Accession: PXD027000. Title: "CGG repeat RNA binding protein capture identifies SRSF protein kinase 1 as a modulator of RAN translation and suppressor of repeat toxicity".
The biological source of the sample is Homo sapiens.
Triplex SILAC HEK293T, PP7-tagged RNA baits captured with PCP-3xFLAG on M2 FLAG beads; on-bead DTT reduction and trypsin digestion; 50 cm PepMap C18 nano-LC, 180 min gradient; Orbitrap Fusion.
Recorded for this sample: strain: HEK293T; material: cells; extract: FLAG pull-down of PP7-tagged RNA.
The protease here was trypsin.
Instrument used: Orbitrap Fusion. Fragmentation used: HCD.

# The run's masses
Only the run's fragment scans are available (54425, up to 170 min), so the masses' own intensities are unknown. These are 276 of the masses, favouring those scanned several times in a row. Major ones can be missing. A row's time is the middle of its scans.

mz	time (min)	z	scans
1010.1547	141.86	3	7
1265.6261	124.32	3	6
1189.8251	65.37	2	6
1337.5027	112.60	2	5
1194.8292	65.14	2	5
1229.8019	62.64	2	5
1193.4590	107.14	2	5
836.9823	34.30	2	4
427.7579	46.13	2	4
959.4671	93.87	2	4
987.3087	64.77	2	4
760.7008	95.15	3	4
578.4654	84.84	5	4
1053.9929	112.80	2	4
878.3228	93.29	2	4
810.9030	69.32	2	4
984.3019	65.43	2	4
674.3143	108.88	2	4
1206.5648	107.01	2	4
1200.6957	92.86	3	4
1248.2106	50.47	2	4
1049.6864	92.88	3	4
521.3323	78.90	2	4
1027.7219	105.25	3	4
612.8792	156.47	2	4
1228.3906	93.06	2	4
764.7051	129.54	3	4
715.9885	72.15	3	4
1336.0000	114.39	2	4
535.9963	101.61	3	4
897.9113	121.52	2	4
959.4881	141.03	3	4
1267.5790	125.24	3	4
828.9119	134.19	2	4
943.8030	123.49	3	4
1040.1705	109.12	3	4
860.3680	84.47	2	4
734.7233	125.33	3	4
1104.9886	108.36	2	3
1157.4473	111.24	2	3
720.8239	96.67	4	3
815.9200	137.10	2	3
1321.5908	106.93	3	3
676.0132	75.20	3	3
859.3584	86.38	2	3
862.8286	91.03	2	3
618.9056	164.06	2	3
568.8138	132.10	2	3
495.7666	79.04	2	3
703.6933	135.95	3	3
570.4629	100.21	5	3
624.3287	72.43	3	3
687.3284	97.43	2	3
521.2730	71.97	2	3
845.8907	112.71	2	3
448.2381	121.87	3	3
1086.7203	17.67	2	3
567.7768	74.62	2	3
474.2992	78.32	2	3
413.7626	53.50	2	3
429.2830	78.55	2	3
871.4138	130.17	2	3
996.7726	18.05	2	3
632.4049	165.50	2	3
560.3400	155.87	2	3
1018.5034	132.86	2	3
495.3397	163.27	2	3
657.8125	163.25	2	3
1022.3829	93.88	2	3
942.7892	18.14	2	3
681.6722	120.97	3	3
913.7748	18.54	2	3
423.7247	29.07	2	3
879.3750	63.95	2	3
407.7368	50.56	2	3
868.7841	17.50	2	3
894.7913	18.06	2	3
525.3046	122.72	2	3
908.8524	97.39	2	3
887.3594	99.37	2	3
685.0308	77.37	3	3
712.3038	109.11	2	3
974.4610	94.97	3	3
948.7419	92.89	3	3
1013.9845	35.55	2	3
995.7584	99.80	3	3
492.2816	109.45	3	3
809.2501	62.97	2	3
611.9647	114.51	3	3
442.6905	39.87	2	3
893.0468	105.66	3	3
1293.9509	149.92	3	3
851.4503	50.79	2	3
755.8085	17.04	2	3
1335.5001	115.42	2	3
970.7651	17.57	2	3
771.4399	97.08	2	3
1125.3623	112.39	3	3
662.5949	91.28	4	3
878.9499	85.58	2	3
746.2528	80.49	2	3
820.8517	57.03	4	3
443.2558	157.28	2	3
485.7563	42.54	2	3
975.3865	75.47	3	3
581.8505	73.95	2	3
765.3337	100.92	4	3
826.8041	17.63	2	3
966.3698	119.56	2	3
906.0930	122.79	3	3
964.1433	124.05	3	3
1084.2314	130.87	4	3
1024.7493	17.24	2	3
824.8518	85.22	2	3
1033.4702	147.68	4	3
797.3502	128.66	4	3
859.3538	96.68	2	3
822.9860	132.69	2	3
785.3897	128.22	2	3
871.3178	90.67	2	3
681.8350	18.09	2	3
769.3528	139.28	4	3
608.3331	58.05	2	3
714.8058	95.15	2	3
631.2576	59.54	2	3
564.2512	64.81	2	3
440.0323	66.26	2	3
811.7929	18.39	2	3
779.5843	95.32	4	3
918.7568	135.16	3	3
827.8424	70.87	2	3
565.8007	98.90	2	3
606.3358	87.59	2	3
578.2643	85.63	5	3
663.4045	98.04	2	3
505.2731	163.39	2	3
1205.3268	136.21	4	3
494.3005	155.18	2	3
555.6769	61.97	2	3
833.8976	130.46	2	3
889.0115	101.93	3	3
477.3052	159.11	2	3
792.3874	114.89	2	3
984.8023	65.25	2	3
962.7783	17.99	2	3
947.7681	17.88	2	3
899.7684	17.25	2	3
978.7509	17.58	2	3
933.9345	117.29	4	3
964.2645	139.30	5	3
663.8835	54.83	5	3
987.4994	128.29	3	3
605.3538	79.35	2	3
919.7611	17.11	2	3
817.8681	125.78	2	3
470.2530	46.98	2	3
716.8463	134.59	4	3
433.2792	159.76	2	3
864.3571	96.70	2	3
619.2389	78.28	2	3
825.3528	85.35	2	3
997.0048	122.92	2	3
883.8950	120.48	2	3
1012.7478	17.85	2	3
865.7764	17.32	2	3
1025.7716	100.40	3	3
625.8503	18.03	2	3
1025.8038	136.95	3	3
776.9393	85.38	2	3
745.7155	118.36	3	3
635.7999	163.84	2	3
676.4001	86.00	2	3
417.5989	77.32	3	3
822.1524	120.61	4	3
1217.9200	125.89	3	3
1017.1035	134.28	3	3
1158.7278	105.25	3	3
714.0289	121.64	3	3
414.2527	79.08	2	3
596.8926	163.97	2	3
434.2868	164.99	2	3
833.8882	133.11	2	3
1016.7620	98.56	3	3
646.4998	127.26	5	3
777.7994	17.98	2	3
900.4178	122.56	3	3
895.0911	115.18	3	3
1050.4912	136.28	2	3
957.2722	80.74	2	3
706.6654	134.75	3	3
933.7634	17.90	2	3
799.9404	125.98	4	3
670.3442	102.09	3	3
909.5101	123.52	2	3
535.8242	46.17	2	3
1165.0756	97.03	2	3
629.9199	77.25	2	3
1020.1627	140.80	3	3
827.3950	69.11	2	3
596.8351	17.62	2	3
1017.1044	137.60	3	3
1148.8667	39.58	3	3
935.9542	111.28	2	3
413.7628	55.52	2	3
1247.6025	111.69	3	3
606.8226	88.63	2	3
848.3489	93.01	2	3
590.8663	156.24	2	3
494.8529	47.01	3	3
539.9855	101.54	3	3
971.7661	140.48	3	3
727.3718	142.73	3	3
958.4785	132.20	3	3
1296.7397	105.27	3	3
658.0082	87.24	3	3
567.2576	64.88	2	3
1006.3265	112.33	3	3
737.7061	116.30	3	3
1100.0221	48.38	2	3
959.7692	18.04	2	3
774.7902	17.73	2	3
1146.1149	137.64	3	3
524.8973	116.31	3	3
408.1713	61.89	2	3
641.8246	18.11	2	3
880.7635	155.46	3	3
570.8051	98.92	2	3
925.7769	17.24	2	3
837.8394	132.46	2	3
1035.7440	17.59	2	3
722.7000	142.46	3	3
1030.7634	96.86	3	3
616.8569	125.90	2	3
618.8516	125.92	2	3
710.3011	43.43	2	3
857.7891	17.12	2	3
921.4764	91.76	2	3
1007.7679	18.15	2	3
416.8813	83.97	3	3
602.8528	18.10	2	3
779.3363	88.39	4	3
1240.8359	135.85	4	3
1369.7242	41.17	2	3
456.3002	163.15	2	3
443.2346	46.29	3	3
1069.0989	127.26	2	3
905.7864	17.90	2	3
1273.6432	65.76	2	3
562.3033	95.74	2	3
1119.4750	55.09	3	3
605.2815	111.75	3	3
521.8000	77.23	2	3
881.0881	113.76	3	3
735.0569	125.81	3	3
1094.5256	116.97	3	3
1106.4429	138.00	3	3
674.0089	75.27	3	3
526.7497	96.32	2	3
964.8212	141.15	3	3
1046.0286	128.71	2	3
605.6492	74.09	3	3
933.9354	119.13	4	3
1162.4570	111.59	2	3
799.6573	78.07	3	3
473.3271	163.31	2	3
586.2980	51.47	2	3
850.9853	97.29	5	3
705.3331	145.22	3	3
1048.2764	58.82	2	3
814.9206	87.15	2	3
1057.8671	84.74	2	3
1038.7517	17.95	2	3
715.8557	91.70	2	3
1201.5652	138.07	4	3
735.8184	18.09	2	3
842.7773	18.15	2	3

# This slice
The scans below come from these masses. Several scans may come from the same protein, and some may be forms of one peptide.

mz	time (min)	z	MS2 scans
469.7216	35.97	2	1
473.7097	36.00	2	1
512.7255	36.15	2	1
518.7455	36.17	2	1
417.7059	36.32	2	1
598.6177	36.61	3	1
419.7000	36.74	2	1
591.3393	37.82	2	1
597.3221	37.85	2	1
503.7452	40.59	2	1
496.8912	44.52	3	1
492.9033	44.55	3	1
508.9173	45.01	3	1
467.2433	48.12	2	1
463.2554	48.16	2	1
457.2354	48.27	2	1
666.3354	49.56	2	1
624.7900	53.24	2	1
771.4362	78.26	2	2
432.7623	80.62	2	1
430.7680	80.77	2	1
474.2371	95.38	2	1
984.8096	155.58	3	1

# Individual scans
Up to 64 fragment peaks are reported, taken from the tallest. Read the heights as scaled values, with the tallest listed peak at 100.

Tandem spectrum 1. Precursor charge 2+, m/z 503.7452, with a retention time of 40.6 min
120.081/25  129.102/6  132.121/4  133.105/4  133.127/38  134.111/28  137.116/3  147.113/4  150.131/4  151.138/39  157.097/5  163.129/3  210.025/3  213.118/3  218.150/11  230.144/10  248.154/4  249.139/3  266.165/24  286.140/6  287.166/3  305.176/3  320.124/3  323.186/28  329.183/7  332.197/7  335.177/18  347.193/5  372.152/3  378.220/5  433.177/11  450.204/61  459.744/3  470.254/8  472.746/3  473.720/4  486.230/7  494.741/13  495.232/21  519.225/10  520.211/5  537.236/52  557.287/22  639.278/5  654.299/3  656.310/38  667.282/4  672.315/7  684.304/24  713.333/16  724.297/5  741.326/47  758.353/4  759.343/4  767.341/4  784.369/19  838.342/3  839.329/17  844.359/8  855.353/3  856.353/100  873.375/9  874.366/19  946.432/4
ID: R[Label:13C(6)]GDDSFGDK[Label:2H(4)], probability 99%
From: Eukaryotic translation initiation factor 4B (EIF4B, P23588)
Fragment annotation:
- 120.081: imm F
- 133.127: y1-H2O
- 134.111: y1-NH3
- 151.138: y1
- 248.154: y2-H2O
- 249.139: y2-NH3
- 266.165: y2
- 305.176: y3-H2O
- 320.124: FGD internal
- 323.186: y3
- 335.177: b3
- 433.177: b4-NH3
- 450.204: b4
- 470.254: y4
- 494.741: prec-H2O^2
- 495.232: prec-NH3^2
- 519.225: b5-H2O
- 520.211: b5-NH3
- 537.236: b5
- 557.287: y5
- 654.299: y6-H2O
- 656.310: a6
- 667.282: b6-NH3
- 672.315: y6
- 684.304: b6
- 713.333: a7
- 724.297: b7-NH3
- 741.326: b7
- 838.342: b8-H2O
- 839.329: b8-NH3
- 844.359: y8
- 856.353: b8

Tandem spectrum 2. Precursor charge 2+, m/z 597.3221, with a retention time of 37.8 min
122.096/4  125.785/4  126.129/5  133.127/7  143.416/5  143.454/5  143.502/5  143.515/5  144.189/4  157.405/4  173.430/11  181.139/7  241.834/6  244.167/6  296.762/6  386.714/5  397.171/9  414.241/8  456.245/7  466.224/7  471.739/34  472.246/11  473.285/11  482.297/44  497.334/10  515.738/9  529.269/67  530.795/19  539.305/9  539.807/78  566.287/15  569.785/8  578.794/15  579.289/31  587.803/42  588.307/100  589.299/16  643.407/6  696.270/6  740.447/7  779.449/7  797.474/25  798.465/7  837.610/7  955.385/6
ID: DDR[Label:13C(6)15N(4)]GPPQR[Label:13C(6)15N(4)]PK[Label:13C(6)15N(2)], probability 99%
From: Eukaryotic translation initiation factor 4B (EIF4B, P23588)
Fragment annotation:
- 397.171: b3
- 471.739: b8^2
- 482.297: y8^2
- 530.795: y9-H2O^2
- 539.807: y9^2
- 588.307: prec-H2O^2
- 643.407: y5
- 740.447: y6
- 797.474: y7

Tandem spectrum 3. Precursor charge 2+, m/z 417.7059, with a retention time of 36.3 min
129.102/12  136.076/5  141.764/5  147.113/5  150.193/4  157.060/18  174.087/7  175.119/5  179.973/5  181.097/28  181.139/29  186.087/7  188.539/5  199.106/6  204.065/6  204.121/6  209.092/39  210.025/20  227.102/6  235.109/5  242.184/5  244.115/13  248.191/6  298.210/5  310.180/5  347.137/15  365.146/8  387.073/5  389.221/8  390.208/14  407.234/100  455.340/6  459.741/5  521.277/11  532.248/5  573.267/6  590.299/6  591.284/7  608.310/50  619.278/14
ID: EPSNPER[Label:13C(6)], probability 99%
From: Eukaryotic translation initiation factor 4B (EIF4B, P23588)
Fragment annotation:
- 181.139: y1
- 199.106: a2
- 209.092: b2-H2O
- 227.102: b2
- 310.180: y2
- 389.221: y3-H2O
- 390.208: y3-NH3
- 407.234: y3
- 521.277: y4
- 590.299: y5-H2O
- 591.284: y5-NH3
- 608.310: y5

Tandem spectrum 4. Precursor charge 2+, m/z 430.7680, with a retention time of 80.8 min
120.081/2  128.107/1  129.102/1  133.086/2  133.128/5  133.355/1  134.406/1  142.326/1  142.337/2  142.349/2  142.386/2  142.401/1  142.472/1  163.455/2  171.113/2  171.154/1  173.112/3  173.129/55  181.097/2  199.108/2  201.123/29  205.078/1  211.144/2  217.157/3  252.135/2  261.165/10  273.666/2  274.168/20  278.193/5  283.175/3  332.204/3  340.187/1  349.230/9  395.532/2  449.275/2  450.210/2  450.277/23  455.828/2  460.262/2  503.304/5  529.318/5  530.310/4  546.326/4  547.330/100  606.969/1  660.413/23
ID: SILPTAPR[Label:13C(6)], probability 99%
From: Eukaryotic translation initiation factor 4B (EIF4B, P23588)
Fragment annotation:
- 171.113: PT-CO internal
- 173.129: a2
- 181.097: PT-H2O internal
- 199.108: PT internal
- 201.123: b2
- 211.144: LP internal
- 261.165: y2-NH3
- 274.168: y5^2
- 278.193: y2
- 332.204: y3-NH3
- 349.230: y3
- 450.277: y4
- 529.318: y5-H2O
- 547.330: y5
- 660.413: y6

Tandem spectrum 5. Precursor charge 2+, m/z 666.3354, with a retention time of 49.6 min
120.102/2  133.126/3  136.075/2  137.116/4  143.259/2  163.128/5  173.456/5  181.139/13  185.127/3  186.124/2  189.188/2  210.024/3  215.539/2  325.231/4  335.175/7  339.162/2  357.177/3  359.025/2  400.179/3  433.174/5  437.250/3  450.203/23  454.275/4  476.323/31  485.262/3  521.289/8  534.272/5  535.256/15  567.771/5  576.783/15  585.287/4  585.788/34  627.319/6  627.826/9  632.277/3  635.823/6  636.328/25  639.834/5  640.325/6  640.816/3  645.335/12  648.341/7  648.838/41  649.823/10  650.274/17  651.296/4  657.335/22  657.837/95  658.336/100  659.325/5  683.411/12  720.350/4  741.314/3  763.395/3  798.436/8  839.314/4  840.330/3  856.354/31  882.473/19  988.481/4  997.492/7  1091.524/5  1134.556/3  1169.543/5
Against scan 1, the neutral mass is about 325.18 Da heavier. Shared peaks include scan 1's b3, b4, b7 and b8. Shifted by that mass: scan 1's y1 to 476.323 (y3 here), y5 to 882.473 (y7 here), y6 to 997.492 (y8 here), y8 to 1169.543 (y10 here).
ID: R[Label:13C(6)]GDDSFGDK[Label:2H(4)]YR[Label:13C(6)], probability 99%
From: Eukaryotic translation initiation factor 4B (EIF4B, P23588)
Fragment annotation:
- 136.075: imm Y
- 163.128: y1-H2O
- 181.139: y1
- 335.175: b3
- 433.174: b4-NH3
- 450.203: b4
- 476.323: y3
- 585.287: y10^2
- 657.335: prec-H2O^2
- 741.314: b7
- 839.314: b8-NH3
- 856.354: b8
- 882.473: y7
- 988.481: b9
- 997.492: y8
- 1169.543: y10

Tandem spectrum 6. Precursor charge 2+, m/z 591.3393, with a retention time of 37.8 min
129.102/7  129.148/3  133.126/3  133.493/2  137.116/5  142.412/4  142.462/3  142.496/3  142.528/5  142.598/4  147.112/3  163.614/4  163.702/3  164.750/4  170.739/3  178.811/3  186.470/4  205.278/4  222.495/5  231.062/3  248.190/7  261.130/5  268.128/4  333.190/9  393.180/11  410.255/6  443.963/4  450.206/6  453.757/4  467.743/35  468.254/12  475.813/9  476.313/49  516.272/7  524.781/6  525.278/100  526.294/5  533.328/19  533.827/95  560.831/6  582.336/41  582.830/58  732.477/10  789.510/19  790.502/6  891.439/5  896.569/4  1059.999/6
ID: DDR[Label:13C(6)]GPPQR[Label:13C(6)]PK[Label:2H(4)], probability 99%
From: Eukaryotic translation initiation factor 4B (EIF4B, P23588)
Fragment annotation:
- 133.126: y1-H2O
- 231.062: b2
- 248.190: y2
- 393.180: b3
- 450.206: b4
- 467.743: b8^2
- 476.313: y8^2
- 516.272: b9^2
- 533.827: y9^2
- 582.336: prec-H2O^2
- 582.830: prec-NH3^2
- 732.477: y6
- 789.510: y7

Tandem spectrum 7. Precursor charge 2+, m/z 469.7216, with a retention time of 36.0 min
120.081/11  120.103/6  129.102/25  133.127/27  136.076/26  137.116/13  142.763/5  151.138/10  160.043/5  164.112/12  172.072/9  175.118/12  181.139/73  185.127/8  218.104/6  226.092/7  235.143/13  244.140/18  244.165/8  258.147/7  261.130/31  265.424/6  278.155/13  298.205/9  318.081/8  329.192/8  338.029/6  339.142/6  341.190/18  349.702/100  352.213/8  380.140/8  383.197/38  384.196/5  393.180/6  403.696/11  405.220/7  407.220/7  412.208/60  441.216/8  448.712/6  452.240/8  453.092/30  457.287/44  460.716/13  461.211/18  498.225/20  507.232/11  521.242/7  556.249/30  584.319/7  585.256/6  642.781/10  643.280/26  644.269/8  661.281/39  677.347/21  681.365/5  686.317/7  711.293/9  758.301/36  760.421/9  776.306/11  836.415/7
ID: DR[Label:13C(6)]YDSDR[Label:13C(6)], probability 99%
From: Eukaryotic translation initiation factor 4B (EIF4B, P23588)
Fragment annotation:
- 136.076: imm Y
- 164.112: y1-NH3
- 181.139: y1
- 261.130: b2-NH3
- 278.155: b2
- 383.197: y3
- 403.696: y6-NH3^2
- 412.208: y6^2
- 441.216: b3
- 460.716: prec-H2O^2
- 461.211: prec-NH3^2
- 498.225: y4
- 556.249: b4
- 643.280: b5
- 644.269: y5-NH3
- 661.281: y5
- 758.301: b6

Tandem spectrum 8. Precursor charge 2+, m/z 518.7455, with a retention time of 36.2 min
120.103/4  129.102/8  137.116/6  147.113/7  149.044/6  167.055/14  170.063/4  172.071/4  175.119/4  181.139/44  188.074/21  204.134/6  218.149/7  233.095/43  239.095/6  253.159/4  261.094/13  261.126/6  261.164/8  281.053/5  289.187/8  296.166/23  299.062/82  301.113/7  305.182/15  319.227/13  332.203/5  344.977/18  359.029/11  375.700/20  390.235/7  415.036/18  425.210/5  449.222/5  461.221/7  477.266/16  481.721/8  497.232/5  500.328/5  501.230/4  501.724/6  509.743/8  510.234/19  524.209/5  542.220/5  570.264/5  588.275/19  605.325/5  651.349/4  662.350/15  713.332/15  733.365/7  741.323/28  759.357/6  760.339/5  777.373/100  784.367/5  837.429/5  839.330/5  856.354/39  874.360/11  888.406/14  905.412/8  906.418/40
ID: GGGDR[Label:13C(6)]YEDR[Label:13C(6)], probability 99%
From: Eukaryotic translation initiation factor 4B (EIF4B, P23588)
Fragment annotation:
- 172.071: b3
- 181.139: y1
- 296.166: y2
- 375.700: y5^2
- 425.210: y3
- 449.222: b5
- 481.721: y8-NH3^2
- 509.743: prec-H2O^2
- 510.234: prec-NH3^2
- 570.264: y4-H2O
- 588.275: y4
- 713.332: a7
- 733.365: y5-NH3
- 741.323: b7
- 839.330: b8-NH3
- 856.354: b8
- 905.412: y7-NH3

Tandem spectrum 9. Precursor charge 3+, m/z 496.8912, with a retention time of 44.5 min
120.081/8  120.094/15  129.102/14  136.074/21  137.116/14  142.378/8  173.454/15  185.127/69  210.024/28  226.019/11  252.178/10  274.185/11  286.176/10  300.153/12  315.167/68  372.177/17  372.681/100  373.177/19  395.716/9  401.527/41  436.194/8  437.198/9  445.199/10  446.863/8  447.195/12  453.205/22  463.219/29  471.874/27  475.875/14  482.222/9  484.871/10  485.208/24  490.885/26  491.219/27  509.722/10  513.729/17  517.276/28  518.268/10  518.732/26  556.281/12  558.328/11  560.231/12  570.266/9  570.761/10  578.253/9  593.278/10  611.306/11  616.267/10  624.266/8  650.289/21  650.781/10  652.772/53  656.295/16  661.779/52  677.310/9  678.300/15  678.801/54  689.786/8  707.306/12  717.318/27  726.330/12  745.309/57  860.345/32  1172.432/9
ID: GGGDR[Label:13C(6)15N(4)]YEDR[Label:13C(6)15N(4)]YDR[Label:13C(6)15N(4)], probability 99%
From: Eukaryotic translation initiation factor 4B (EIF4B, P23588)
Fragment annotation:
- 136.074: imm Y
- 185.127: y1
- 300.153: y2
- 315.167: y4^2
- 372.681: y5^2
- 437.198: y6^2
- 445.199: y3-H2O
- 453.205: b5
- 463.219: y3
- 490.885: prec-H2O^3
- 491.219: prec-NH3^3
- 509.722: y7-H2O^2
- 513.729: b9^2
- 518.732: y7^2
- 560.231: DR[Label:13C(6)15N(4)]YD internal
- 593.278: y8-NH3^2
- 611.306: y4-H2O
- 616.267: b6
- 650.289: y9-H2O^2
- 650.781: y9-NH3^2
- 652.772: b11^2
- 678.801: y10-H2O^2
- 707.306: y11-H2O^2
- 717.318: a7
- 726.330: y5-H2O
- 745.309: b7
- 860.345: b8

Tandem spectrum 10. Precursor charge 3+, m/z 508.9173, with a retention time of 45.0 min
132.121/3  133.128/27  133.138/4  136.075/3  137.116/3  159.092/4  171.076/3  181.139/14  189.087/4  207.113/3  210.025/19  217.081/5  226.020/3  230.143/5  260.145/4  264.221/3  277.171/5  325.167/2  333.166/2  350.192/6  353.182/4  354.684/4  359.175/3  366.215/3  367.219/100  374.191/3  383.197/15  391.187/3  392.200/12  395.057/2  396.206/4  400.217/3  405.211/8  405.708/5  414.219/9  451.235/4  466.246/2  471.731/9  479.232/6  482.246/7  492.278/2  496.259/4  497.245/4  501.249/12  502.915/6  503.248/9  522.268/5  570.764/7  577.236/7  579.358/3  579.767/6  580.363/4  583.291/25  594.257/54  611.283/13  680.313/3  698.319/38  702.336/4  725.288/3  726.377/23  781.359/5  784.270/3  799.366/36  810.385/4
ID: NR[Label:13C(6)]DSDK[Label:2H(4)]TDTDWR[Label:13C(6)], probability 99%
From: Eukaryotic translation initiation factor 4B (EIF4B, P23588)
Fragment annotation:
- 159.092: imm W
- 181.139: y1
- 189.087: TD-CO internal
- 217.081: TD internal
- 260.145: b2-NH3
- 277.171: b2
- 350.192: y2-NH3
- 354.684: b6-H2O^2
- 367.219: y2
- 374.191: b3-H2O
- 391.187: y6-H2O^2
- 392.200: b3
- 405.211: b7-H2O^2
- 405.708: b7-NH3^2
- 414.219: b7^2
- 451.235: a4
- 466.246: y7^2
- 471.731: b8^2
- 479.232: b4
- 482.246: y3
- 502.915: prec-H2O^3
- 503.248: prec-NH3^3
- 570.764: b10-H2O^2
- 577.236: b5-NH3
- 579.767: b10^2
- 583.291: y4
- 594.257: b5
- 680.313: y5-H2O
- 698.319: y5
- 726.377: b6
- 781.359: y6-H2O
- 799.366: y6
- 810.385: b7-NH3

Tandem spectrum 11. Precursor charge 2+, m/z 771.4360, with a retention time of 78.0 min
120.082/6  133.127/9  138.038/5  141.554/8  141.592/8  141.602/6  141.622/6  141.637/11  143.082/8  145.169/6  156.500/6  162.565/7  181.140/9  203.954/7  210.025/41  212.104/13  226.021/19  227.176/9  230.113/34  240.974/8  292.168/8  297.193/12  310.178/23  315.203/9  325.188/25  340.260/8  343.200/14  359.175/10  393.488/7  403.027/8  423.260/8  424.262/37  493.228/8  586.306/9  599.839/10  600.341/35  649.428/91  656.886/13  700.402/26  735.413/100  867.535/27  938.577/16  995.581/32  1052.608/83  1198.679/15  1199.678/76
ID: AASIFGGAK[Label:2H(4)]PVDTAAR[Label:13C(6)], probability 99%
From: Eukaryotic translation initiation factor 4B (EIF4B, P23588)
Fragment annotation:
- 120.082: imm F
- 143.082: b2
- 181.140: y1
- 212.104: b3-H2O
- 230.113: b3
- 315.203: a4
- 325.188: b4-H2O
- 343.200: b4
- 424.262: y4
- 586.306: b7-H2O
- 600.341: y12^2
- 656.886: y13^2
- 700.402: y14^2
- 735.413: y7
- 867.535: y8
- 938.577: y9
- 995.581: y10
- 1052.608: y11
- 1199.678: y12

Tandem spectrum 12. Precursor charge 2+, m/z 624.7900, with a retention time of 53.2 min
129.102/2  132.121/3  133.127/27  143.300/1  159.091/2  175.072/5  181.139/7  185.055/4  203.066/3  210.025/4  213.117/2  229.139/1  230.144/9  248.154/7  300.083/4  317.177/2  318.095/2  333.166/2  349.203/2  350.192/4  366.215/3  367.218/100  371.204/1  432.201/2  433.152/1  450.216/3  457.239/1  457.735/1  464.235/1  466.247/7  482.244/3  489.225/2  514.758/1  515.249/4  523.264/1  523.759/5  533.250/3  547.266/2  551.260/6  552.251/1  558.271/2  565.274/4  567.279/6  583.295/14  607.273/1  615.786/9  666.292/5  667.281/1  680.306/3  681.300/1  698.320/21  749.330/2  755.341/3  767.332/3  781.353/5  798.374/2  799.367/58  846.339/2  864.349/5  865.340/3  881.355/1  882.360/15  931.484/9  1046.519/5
Relative to scan 10, this peptide measures about 276.16 Da lighter. The peaks in common include scan 10's y1, y2, y3, y4, y5, y6 and y7^2. Shifted by that mass: scan 10's b4 to 203.066 (b2 here), b5 to 318.095 (b3 here), b6 to 450.216 (b4 here).
ID: DSDK[Label:2H(4)]TDTDWR[Label:13C(6)], probability 99%
From: Eukaryotic translation initiation factor 4B (EIF4B, P23588)
Fragment annotation:
- 159.091: imm W
- 175.072: a2
- 181.139: y1
- 185.055: b2-H2O
- 203.066: b2
- 248.154: DK[Label:2H(4)] internal
- 300.083: b3-H2O
- 318.095: b3
- 349.203: DK[Label:2H(4)]T internal
- 350.192: y2-NH3
- 367.218: y2
- 432.201: b4-H2O
- 450.216: b4
- 457.239: y7-H2O^2
- 457.735: y7-NH3^2
- 464.235: y3-H2O
- 466.247: y7^2
- 482.244: y3
- 514.758: y8-H2O^2
- 515.249: y8-NH3^2
- 523.264: a5
- 523.759: y8^2
- 533.250: b5-H2O
- 551.260: b5
- 558.271: y9-H2O^2
- 565.274: y4-H2O
- 567.279: y9^2
- 583.295: y4
- 615.786: prec-H2O^2
- 666.292: b6
- 680.306: y5-H2O
- 681.300: y5-NH3
- 698.320: y5
- 749.330: b7-H2O
- 767.332: b7
- 781.353: y6-H2O
- 799.367: y6
- 864.349: b8-H2O
- 865.340: b8-NH3
- 882.360: b8
- 931.484: y7
- 1046.519: y8

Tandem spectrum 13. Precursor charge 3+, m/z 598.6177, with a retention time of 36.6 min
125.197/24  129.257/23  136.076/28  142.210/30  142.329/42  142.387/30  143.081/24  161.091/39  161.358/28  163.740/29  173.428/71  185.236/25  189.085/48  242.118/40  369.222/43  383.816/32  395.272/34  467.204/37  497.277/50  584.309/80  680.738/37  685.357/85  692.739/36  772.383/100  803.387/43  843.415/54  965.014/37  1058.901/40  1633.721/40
ID: STPK[Label:2H(4)]EDDSSASTSQSTR[Label:13C(6)], probability 90%
From: Eukaryotic translation initiation factor 4B (EIF4B, P23588)
Fragment annotation:
- 161.091: a2
- 189.085: b2
- 369.222: y3
- 467.204: b9-H2O^2
- 497.277: y4
- 584.309: y5
- 685.357: y6
- 772.383: y7
- 803.387: y15^2
- 843.415: y8

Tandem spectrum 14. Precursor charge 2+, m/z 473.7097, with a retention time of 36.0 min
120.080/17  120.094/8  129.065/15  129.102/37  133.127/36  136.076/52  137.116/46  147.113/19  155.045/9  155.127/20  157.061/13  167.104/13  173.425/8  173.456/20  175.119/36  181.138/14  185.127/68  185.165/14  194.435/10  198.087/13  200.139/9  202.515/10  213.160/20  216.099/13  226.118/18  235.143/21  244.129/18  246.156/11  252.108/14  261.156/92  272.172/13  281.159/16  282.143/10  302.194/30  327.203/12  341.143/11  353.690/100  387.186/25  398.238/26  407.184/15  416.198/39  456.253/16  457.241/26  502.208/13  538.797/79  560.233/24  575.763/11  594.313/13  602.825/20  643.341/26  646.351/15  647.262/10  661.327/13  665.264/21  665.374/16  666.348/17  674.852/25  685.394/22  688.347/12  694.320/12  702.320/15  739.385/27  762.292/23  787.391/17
ID: DR[Label:13C(6)15N(4)]YDSDR[Label:13C(6)15N(4)], probability 99%
From: Eukaryotic translation initiation factor 4B (EIF4B, P23588)
Fragment annotation:
- 136.076: imm Y
- 185.127: y1
- 282.143: b2
- 387.186: y3
- 416.198: y6^2
- 502.208: y4
- 560.233: b4
- 647.262: b5
- 762.292: b6

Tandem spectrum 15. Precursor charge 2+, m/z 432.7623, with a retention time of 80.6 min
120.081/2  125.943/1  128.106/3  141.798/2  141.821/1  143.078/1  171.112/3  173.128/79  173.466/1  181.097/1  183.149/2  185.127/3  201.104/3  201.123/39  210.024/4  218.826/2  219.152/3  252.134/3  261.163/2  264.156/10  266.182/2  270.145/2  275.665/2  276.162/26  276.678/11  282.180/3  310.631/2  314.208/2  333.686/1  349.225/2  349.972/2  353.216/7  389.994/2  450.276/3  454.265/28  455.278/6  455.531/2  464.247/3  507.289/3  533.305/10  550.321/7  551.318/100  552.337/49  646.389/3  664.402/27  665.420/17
Relative to scan 4, the neutral mass is about 3.99 Da heavier. The peaks in common include scan 4's b2. Moved by the same mass, divided by the ion's charge: that scan's y2 to 282.180, y3 to 353.216, y4 to 454.265, y5 to 551.318, y5^2 to 276.162.
ID: SILPTAPR[Label:13C(6)15N(4)], probability 99%
From: Eukaryotic translation initiation factor 4B (EIF4B, P23588)
Fragment annotation:
- 173.128: a2
- 185.127: y1
- 201.123: b2
- 252.134: PTA-H2O internal
- 270.145: PTA internal
- 276.162: y5^2
- 282.180: y2
- 314.208: b3
- 353.216: y3
- 454.265: y4
- 533.305: y5-H2O
- 551.318: y5
- 646.389: y6-H2O
- 664.402: y6

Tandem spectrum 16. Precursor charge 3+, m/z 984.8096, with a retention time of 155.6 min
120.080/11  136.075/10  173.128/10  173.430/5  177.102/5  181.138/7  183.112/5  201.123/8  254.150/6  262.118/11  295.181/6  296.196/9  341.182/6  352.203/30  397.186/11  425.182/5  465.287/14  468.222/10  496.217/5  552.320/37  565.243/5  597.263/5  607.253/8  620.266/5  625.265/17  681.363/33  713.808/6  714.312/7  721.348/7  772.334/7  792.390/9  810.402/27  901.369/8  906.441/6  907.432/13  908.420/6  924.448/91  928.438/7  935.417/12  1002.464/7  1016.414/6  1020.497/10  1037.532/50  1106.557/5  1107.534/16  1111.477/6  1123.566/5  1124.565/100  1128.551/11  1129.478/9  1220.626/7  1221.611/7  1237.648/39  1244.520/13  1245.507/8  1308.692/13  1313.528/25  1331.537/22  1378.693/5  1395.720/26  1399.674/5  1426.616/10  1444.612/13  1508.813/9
ID: GFGYAEFEDLDSLLSALSLNEESLGNR[Label:13C(6)], probability 99%
From: Eukaryotic translation initiation factor 4B (EIF4B, P23588)
Fragment annotation:
- 120.080: imm F
- 136.075: imm Y
- 173.128: SL-CO internal
- 177.102: a2
- 181.138: y1
- 183.112: SL-H2O internal
- 201.123: SL internal
- 262.118: b3
- 295.181: y2
- 341.182: y6^2
- 352.203: y3
- 397.186: y7-NH3^2
- 425.182: b4
- 465.287: y4
- 468.222: a5
- 496.217: b5
- 552.320: y5
- 597.263: a6
- 607.253: b6-H2O
- 625.265: b6
- 681.363: y6
- 772.334: b7
- 792.390: y7-H2O
- 810.402: y7
- 901.369: b8
- 906.441: y8-H2O
- 907.432: y8-NH3
- 924.448: y8
- 1016.414: b9
- 1020.497: y9-NH3
- 1037.532: y9
- 1106.557: y10-H2O
- 1107.534: y10-NH3
- 1111.477: b10-H2O
- 1124.565: y10
- 1129.478: b10
- 1220.626: y11-NH3
- 1237.648: y11
- 1244.520: b11
- 1308.692: y12
- 1313.528: b12-H2O
- 1331.537: b12
- 1378.693: y13-NH3
- 1395.720: y13
- 1426.616: b13-H2O
- 1444.612: b13
- 1508.813: y14

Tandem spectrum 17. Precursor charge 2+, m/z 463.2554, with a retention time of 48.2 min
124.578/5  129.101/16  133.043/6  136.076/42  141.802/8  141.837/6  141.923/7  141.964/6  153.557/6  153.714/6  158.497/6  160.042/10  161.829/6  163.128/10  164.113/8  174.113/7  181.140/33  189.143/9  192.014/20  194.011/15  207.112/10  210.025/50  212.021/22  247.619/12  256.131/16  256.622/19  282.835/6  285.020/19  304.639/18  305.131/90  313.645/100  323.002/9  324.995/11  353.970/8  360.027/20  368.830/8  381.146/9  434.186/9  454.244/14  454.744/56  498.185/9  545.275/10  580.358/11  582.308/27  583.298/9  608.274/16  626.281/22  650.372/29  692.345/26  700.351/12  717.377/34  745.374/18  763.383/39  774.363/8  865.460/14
ID: R[Label:13C(6)]AFGSGYR[Label:13C(6)], probability 99%
From: Eukaryotic translation initiation factor 4B (EIF4B, P23588)
Fragment annotation:
- 136.076: imm Y
- 163.128: y1-H2O
- 164.113: y1-NH3
- 181.140: y1
- 454.744: prec-NH3^2
- 545.275: y5
- 582.308: b6
- 692.345: y6
- 717.377: a7
- 745.374: b7
- 763.383: y7

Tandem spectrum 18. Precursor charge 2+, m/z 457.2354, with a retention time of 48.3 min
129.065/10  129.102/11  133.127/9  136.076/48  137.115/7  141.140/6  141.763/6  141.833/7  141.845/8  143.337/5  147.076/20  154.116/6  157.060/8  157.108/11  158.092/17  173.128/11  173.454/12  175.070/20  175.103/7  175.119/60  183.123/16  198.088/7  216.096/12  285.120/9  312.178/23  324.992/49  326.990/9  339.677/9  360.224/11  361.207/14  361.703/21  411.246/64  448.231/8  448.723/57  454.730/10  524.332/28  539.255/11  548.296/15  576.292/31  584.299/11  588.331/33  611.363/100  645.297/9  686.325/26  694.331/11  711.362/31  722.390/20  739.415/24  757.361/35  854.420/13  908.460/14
ID: RAFGSGYR, probability 99%
From: Eukaryotic translation initiation factor 4B (EIF4B, P23588)
Fragment annotation:
- 136.076: imm Y
- 157.108: y1-H2O
- 158.092: y1-NH3
- 175.119: y1
- 448.231: prec-H2O^2
- 448.723: prec-NH3^2
- 539.255: y5
- 548.296: a6
- 576.292: b6
- 686.325: y6
- 757.361: y7

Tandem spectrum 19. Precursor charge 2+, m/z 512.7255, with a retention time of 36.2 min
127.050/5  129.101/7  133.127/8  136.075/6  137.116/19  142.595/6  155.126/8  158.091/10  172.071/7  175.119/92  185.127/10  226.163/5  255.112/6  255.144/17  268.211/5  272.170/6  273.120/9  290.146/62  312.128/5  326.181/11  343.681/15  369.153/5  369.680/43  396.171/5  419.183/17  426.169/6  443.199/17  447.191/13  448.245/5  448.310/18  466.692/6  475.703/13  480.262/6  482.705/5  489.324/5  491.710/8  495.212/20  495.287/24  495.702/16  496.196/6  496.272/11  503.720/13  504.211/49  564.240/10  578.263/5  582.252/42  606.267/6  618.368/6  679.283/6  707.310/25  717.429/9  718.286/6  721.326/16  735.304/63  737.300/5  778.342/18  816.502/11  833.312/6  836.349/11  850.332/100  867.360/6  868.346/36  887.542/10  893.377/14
ID: GGGDRYEDR, probability 99%
From: Eukaryotic translation initiation factor 4B (EIF4B, P23588)
Fragment annotation:
- 136.075: imm Y
- 158.091: y1-NH3
- 172.071: b3
- 175.119: y1
- 273.120: y2-NH3
- 290.146: y2
- 369.680: y5^2
- 426.169: b5-NH3
- 443.199: b5
- 447.191: y7-NH3^2
- 475.703: y8-NH3^2
- 503.720: prec-H2O^2
- 504.211: prec-NH3^2
- 564.240: y4-H2O
- 578.263: a6
- 582.252: y4
- 606.267: b6
- 707.310: a7
- 721.326: y5-NH3
- 735.304: b7
- 833.312: b8-NH3
- 836.349: y6-NH3
- 850.332: b8
- 893.377: y7-NH3

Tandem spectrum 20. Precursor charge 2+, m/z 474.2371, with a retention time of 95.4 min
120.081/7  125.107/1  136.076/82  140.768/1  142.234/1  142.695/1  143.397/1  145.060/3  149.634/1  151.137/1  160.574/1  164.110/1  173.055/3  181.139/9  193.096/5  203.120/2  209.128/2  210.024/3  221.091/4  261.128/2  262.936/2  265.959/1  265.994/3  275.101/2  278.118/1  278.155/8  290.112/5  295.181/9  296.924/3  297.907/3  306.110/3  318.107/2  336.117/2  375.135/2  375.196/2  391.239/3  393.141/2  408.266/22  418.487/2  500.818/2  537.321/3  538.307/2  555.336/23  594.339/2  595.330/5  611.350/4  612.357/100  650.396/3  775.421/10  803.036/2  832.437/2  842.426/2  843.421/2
ID: DGYR[Label:13C(6)]DGPR[Label:13C(6)], probability 45%
From: Eukaryotic translation initiation factor 4B (EIF4B, P23588), if the peptide is right
Fragment annotation:
- 136.076: imm Y
- 145.060: a2
- 164.110: y1-NH3
- 173.055: b2
- 181.139: y1
- 193.096: GY-CO internal
- 221.091: GY internal
- 278.155: R[Label:13C(6)]D internal
- 318.107: b3-H2O
- 336.117: b3
- 594.339: y5-H2O
- 595.330: y5-NH3
- 612.357: y5
- 775.421: y6
- 832.437: y7

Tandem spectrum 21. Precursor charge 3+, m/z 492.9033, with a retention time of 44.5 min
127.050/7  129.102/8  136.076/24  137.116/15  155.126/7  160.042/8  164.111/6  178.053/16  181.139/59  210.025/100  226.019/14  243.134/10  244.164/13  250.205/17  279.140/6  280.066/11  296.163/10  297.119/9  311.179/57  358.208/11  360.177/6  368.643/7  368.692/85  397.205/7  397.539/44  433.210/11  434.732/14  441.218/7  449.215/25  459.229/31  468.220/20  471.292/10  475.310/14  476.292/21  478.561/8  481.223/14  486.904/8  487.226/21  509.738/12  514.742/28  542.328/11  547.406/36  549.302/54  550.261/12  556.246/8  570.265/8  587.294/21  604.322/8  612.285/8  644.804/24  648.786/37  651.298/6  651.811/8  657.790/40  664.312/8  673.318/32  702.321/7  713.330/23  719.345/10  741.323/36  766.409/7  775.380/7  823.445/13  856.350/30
Compared with scan 8, this peptide measures about 440.21 Da heavier. Shared peaks include that scan's b5, b7, b8, y1 and y2. Moved by the same mass: that scan's b3 to 612.285 (b6 here).
ID: GGGDR[Label:13C(6)]YEDR[Label:13C(6)]YDR[Label:13C(6)], probability 99%
From: Eukaryotic translation initiation factor 4B (EIF4B, P23588)
Fragment annotation:
- 136.076: imm Y
- 164.111: y1-NH3
- 181.139: y1
- 279.140: y2-NH3
- 296.163: y2
- 311.179: y4^2
- 360.177: y5-NH3^2
- 368.692: y5^2
- 433.210: y6^2
- 441.218: y3-H2O
- 449.215: b5
- 459.229: y3
- 486.904: prec-H2O^3
- 487.226: prec-NH3^3
- 509.738: b9^2
- 514.742: y7^2
- 556.246: DR[Label:13C(6)]YD internal
- 587.294: y8-NH3^2
- 604.322: y4-NH3
- 612.285: b6
- 644.804: y9-NH3^2
- 648.786: b11^2
- 673.318: y10-NH3^2
- 713.330: a7
- 719.345: y5-NH3
- 741.323: b7
- 856.350: b8

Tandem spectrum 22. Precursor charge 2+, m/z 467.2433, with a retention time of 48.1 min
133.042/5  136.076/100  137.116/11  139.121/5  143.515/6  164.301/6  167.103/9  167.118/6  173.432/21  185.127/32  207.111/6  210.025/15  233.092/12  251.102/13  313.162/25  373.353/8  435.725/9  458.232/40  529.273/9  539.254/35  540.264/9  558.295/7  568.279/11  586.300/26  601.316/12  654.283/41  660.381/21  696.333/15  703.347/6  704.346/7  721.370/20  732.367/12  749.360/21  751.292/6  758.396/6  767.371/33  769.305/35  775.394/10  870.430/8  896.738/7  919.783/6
ID: R[Label:13C(6)15N(4)]AFGSGYR[Label:13C(6)15N(4)], probability 99%
From: Eukaryotic translation initiation factor 4B (EIF4B, P23588)
Fragment annotation:
- 136.076: imm Y
- 139.121: a1
- 167.118: y1-H2O
- 185.127: y1
- 529.273: b5
- 586.300: b6
- 696.333: y6
- 721.370: a7
- 749.360: b7
- 767.371: y7

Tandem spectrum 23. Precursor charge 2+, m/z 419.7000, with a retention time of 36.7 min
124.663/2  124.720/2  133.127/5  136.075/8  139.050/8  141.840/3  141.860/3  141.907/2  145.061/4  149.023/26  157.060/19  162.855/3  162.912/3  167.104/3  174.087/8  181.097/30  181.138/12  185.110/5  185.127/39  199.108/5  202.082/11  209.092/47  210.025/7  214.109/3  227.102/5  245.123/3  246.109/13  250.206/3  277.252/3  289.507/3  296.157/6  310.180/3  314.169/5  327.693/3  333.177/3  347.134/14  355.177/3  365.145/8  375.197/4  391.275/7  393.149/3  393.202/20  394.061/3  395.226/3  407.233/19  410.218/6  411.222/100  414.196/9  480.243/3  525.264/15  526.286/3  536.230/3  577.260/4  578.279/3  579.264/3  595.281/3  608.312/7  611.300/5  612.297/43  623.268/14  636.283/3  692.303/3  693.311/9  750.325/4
Against scan 3, the neutral mass is about 3.99 Da heavier. The peaks in common include scan 3's b2. Moved by the same mass: that scan's y1 to 185.127, y2 to 314.169, y3 to 411.222, y4 to 525.264, y5 to 612.297.
ID: EPSNPER[Label:13C(6)15N(4)], probability 99%
From: Eukaryotic translation initiation factor 4B (EIF4B, P23588)
Fragment annotation:
- 174.087: SN-CO internal
- 185.127: y1
- 199.108: a2
- 202.082: SN internal
- 209.092: b2-H2O
- 227.102: b2
- 296.157: y2-H2O
- 314.169: y2
- 355.177: y6^2
- 411.222: y3
- 525.264: y4
- 612.297: y5

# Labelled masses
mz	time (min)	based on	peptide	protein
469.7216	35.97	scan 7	DR[Label:13C(6)]YDSDR[Label:13C(6)]	EIF4B
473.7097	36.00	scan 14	DR[Label:13C(6)15N(4)]YDSDR[Label:13C(6)15N(4)]	EIF4B
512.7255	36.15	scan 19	GGGDRYEDR	EIF4B
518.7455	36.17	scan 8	GGGDR[Label:13C(6)]YEDR[Label:13C(6)]	EIF4B
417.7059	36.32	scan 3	EPSNPER[Label:13C(6)]	EIF4B
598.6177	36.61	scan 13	STPK[Label:2H(4)]EDDSSASTSQSTR[Label:13C(6)]	EIF4B
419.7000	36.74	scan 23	EPSNPER[Label:13C(6)15N(4)]	EIF4B
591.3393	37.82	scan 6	DDR[Label:13C(6)]GPPQR[Label:13C(6)]PK[Label:2H(4)]	EIF4B
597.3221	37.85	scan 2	DDR[Label:13C(6)15N(4)]GPPQR[Label:13C(6)15N(4)]PK[Label:13C(6)15N(2)]	EIF4B
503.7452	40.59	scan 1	R[Label:13C(6)]GDDSFGDK[Label:2H(4)]	EIF4B
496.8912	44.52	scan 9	GGGDR[Label:13C(6)15N(4)]YEDR[Label:13C(6)15N(4)]YDR[Label:13C(6)15N(4)]	EIF4B
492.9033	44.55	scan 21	GGGDR[Label:13C(6)]YEDR[Label:13C(6)]YDR[Label:13C(6)]	EIF4B
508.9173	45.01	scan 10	NR[Label:13C(6)]DSDK[Label:2H(4)]TDTDWR[Label:13C(6)]	EIF4B
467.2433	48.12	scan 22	R[Label:13C(6)15N(4)]AFGSGYR[Label:13C(6)15N(4)]	EIF4B
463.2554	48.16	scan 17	R[Label:13C(6)]AFGSGYR[Label:13C(6)]	EIF4B
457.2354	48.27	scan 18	RAFGSGYR	EIF4B
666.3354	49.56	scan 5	R[Label:13C(6)]GDDSFGDK[Label:2H(4)]YR[Label:13C(6)]	EIF4B
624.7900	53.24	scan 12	DSDK[Label:2H(4)]TDTDWR[Label:13C(6)]	EIF4B
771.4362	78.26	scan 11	AASIFGGAK[Label:2H(4)]PVDTAAR[Label:13C(6)]	EIF4B
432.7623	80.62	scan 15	SILPTAPR[Label:13C(6)15N(4)]	EIF4B
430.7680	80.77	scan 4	SILPTAPR[Label:13C(6)]	EIF4B
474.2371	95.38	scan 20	DGYR[Label:13C(6)]DGPR[Label:13C(6)] (only a guess)	EIF4B, if the peptide is right
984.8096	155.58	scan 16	GFGYAEFEDLDSLLSALSLNEESLGNR[Label:13C(6)]	EIF4B

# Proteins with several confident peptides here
- Scans 1, 2, 3, 4, 5, 6, 7, 8, 9, 10, 11, 12, 13, 14, 15, 16, 17, 18, 19, 21, 22 and 23: 14 peptides of Eukaryotic translation initiation factor 4B (EIF4B, P23588). These scans cover residues 71-78, 129-135, 138-164, 189-200, 215-232, 279-286, 293-304, 324-333 and 340-372 of its 611 residues. Scan 20 may belong here too.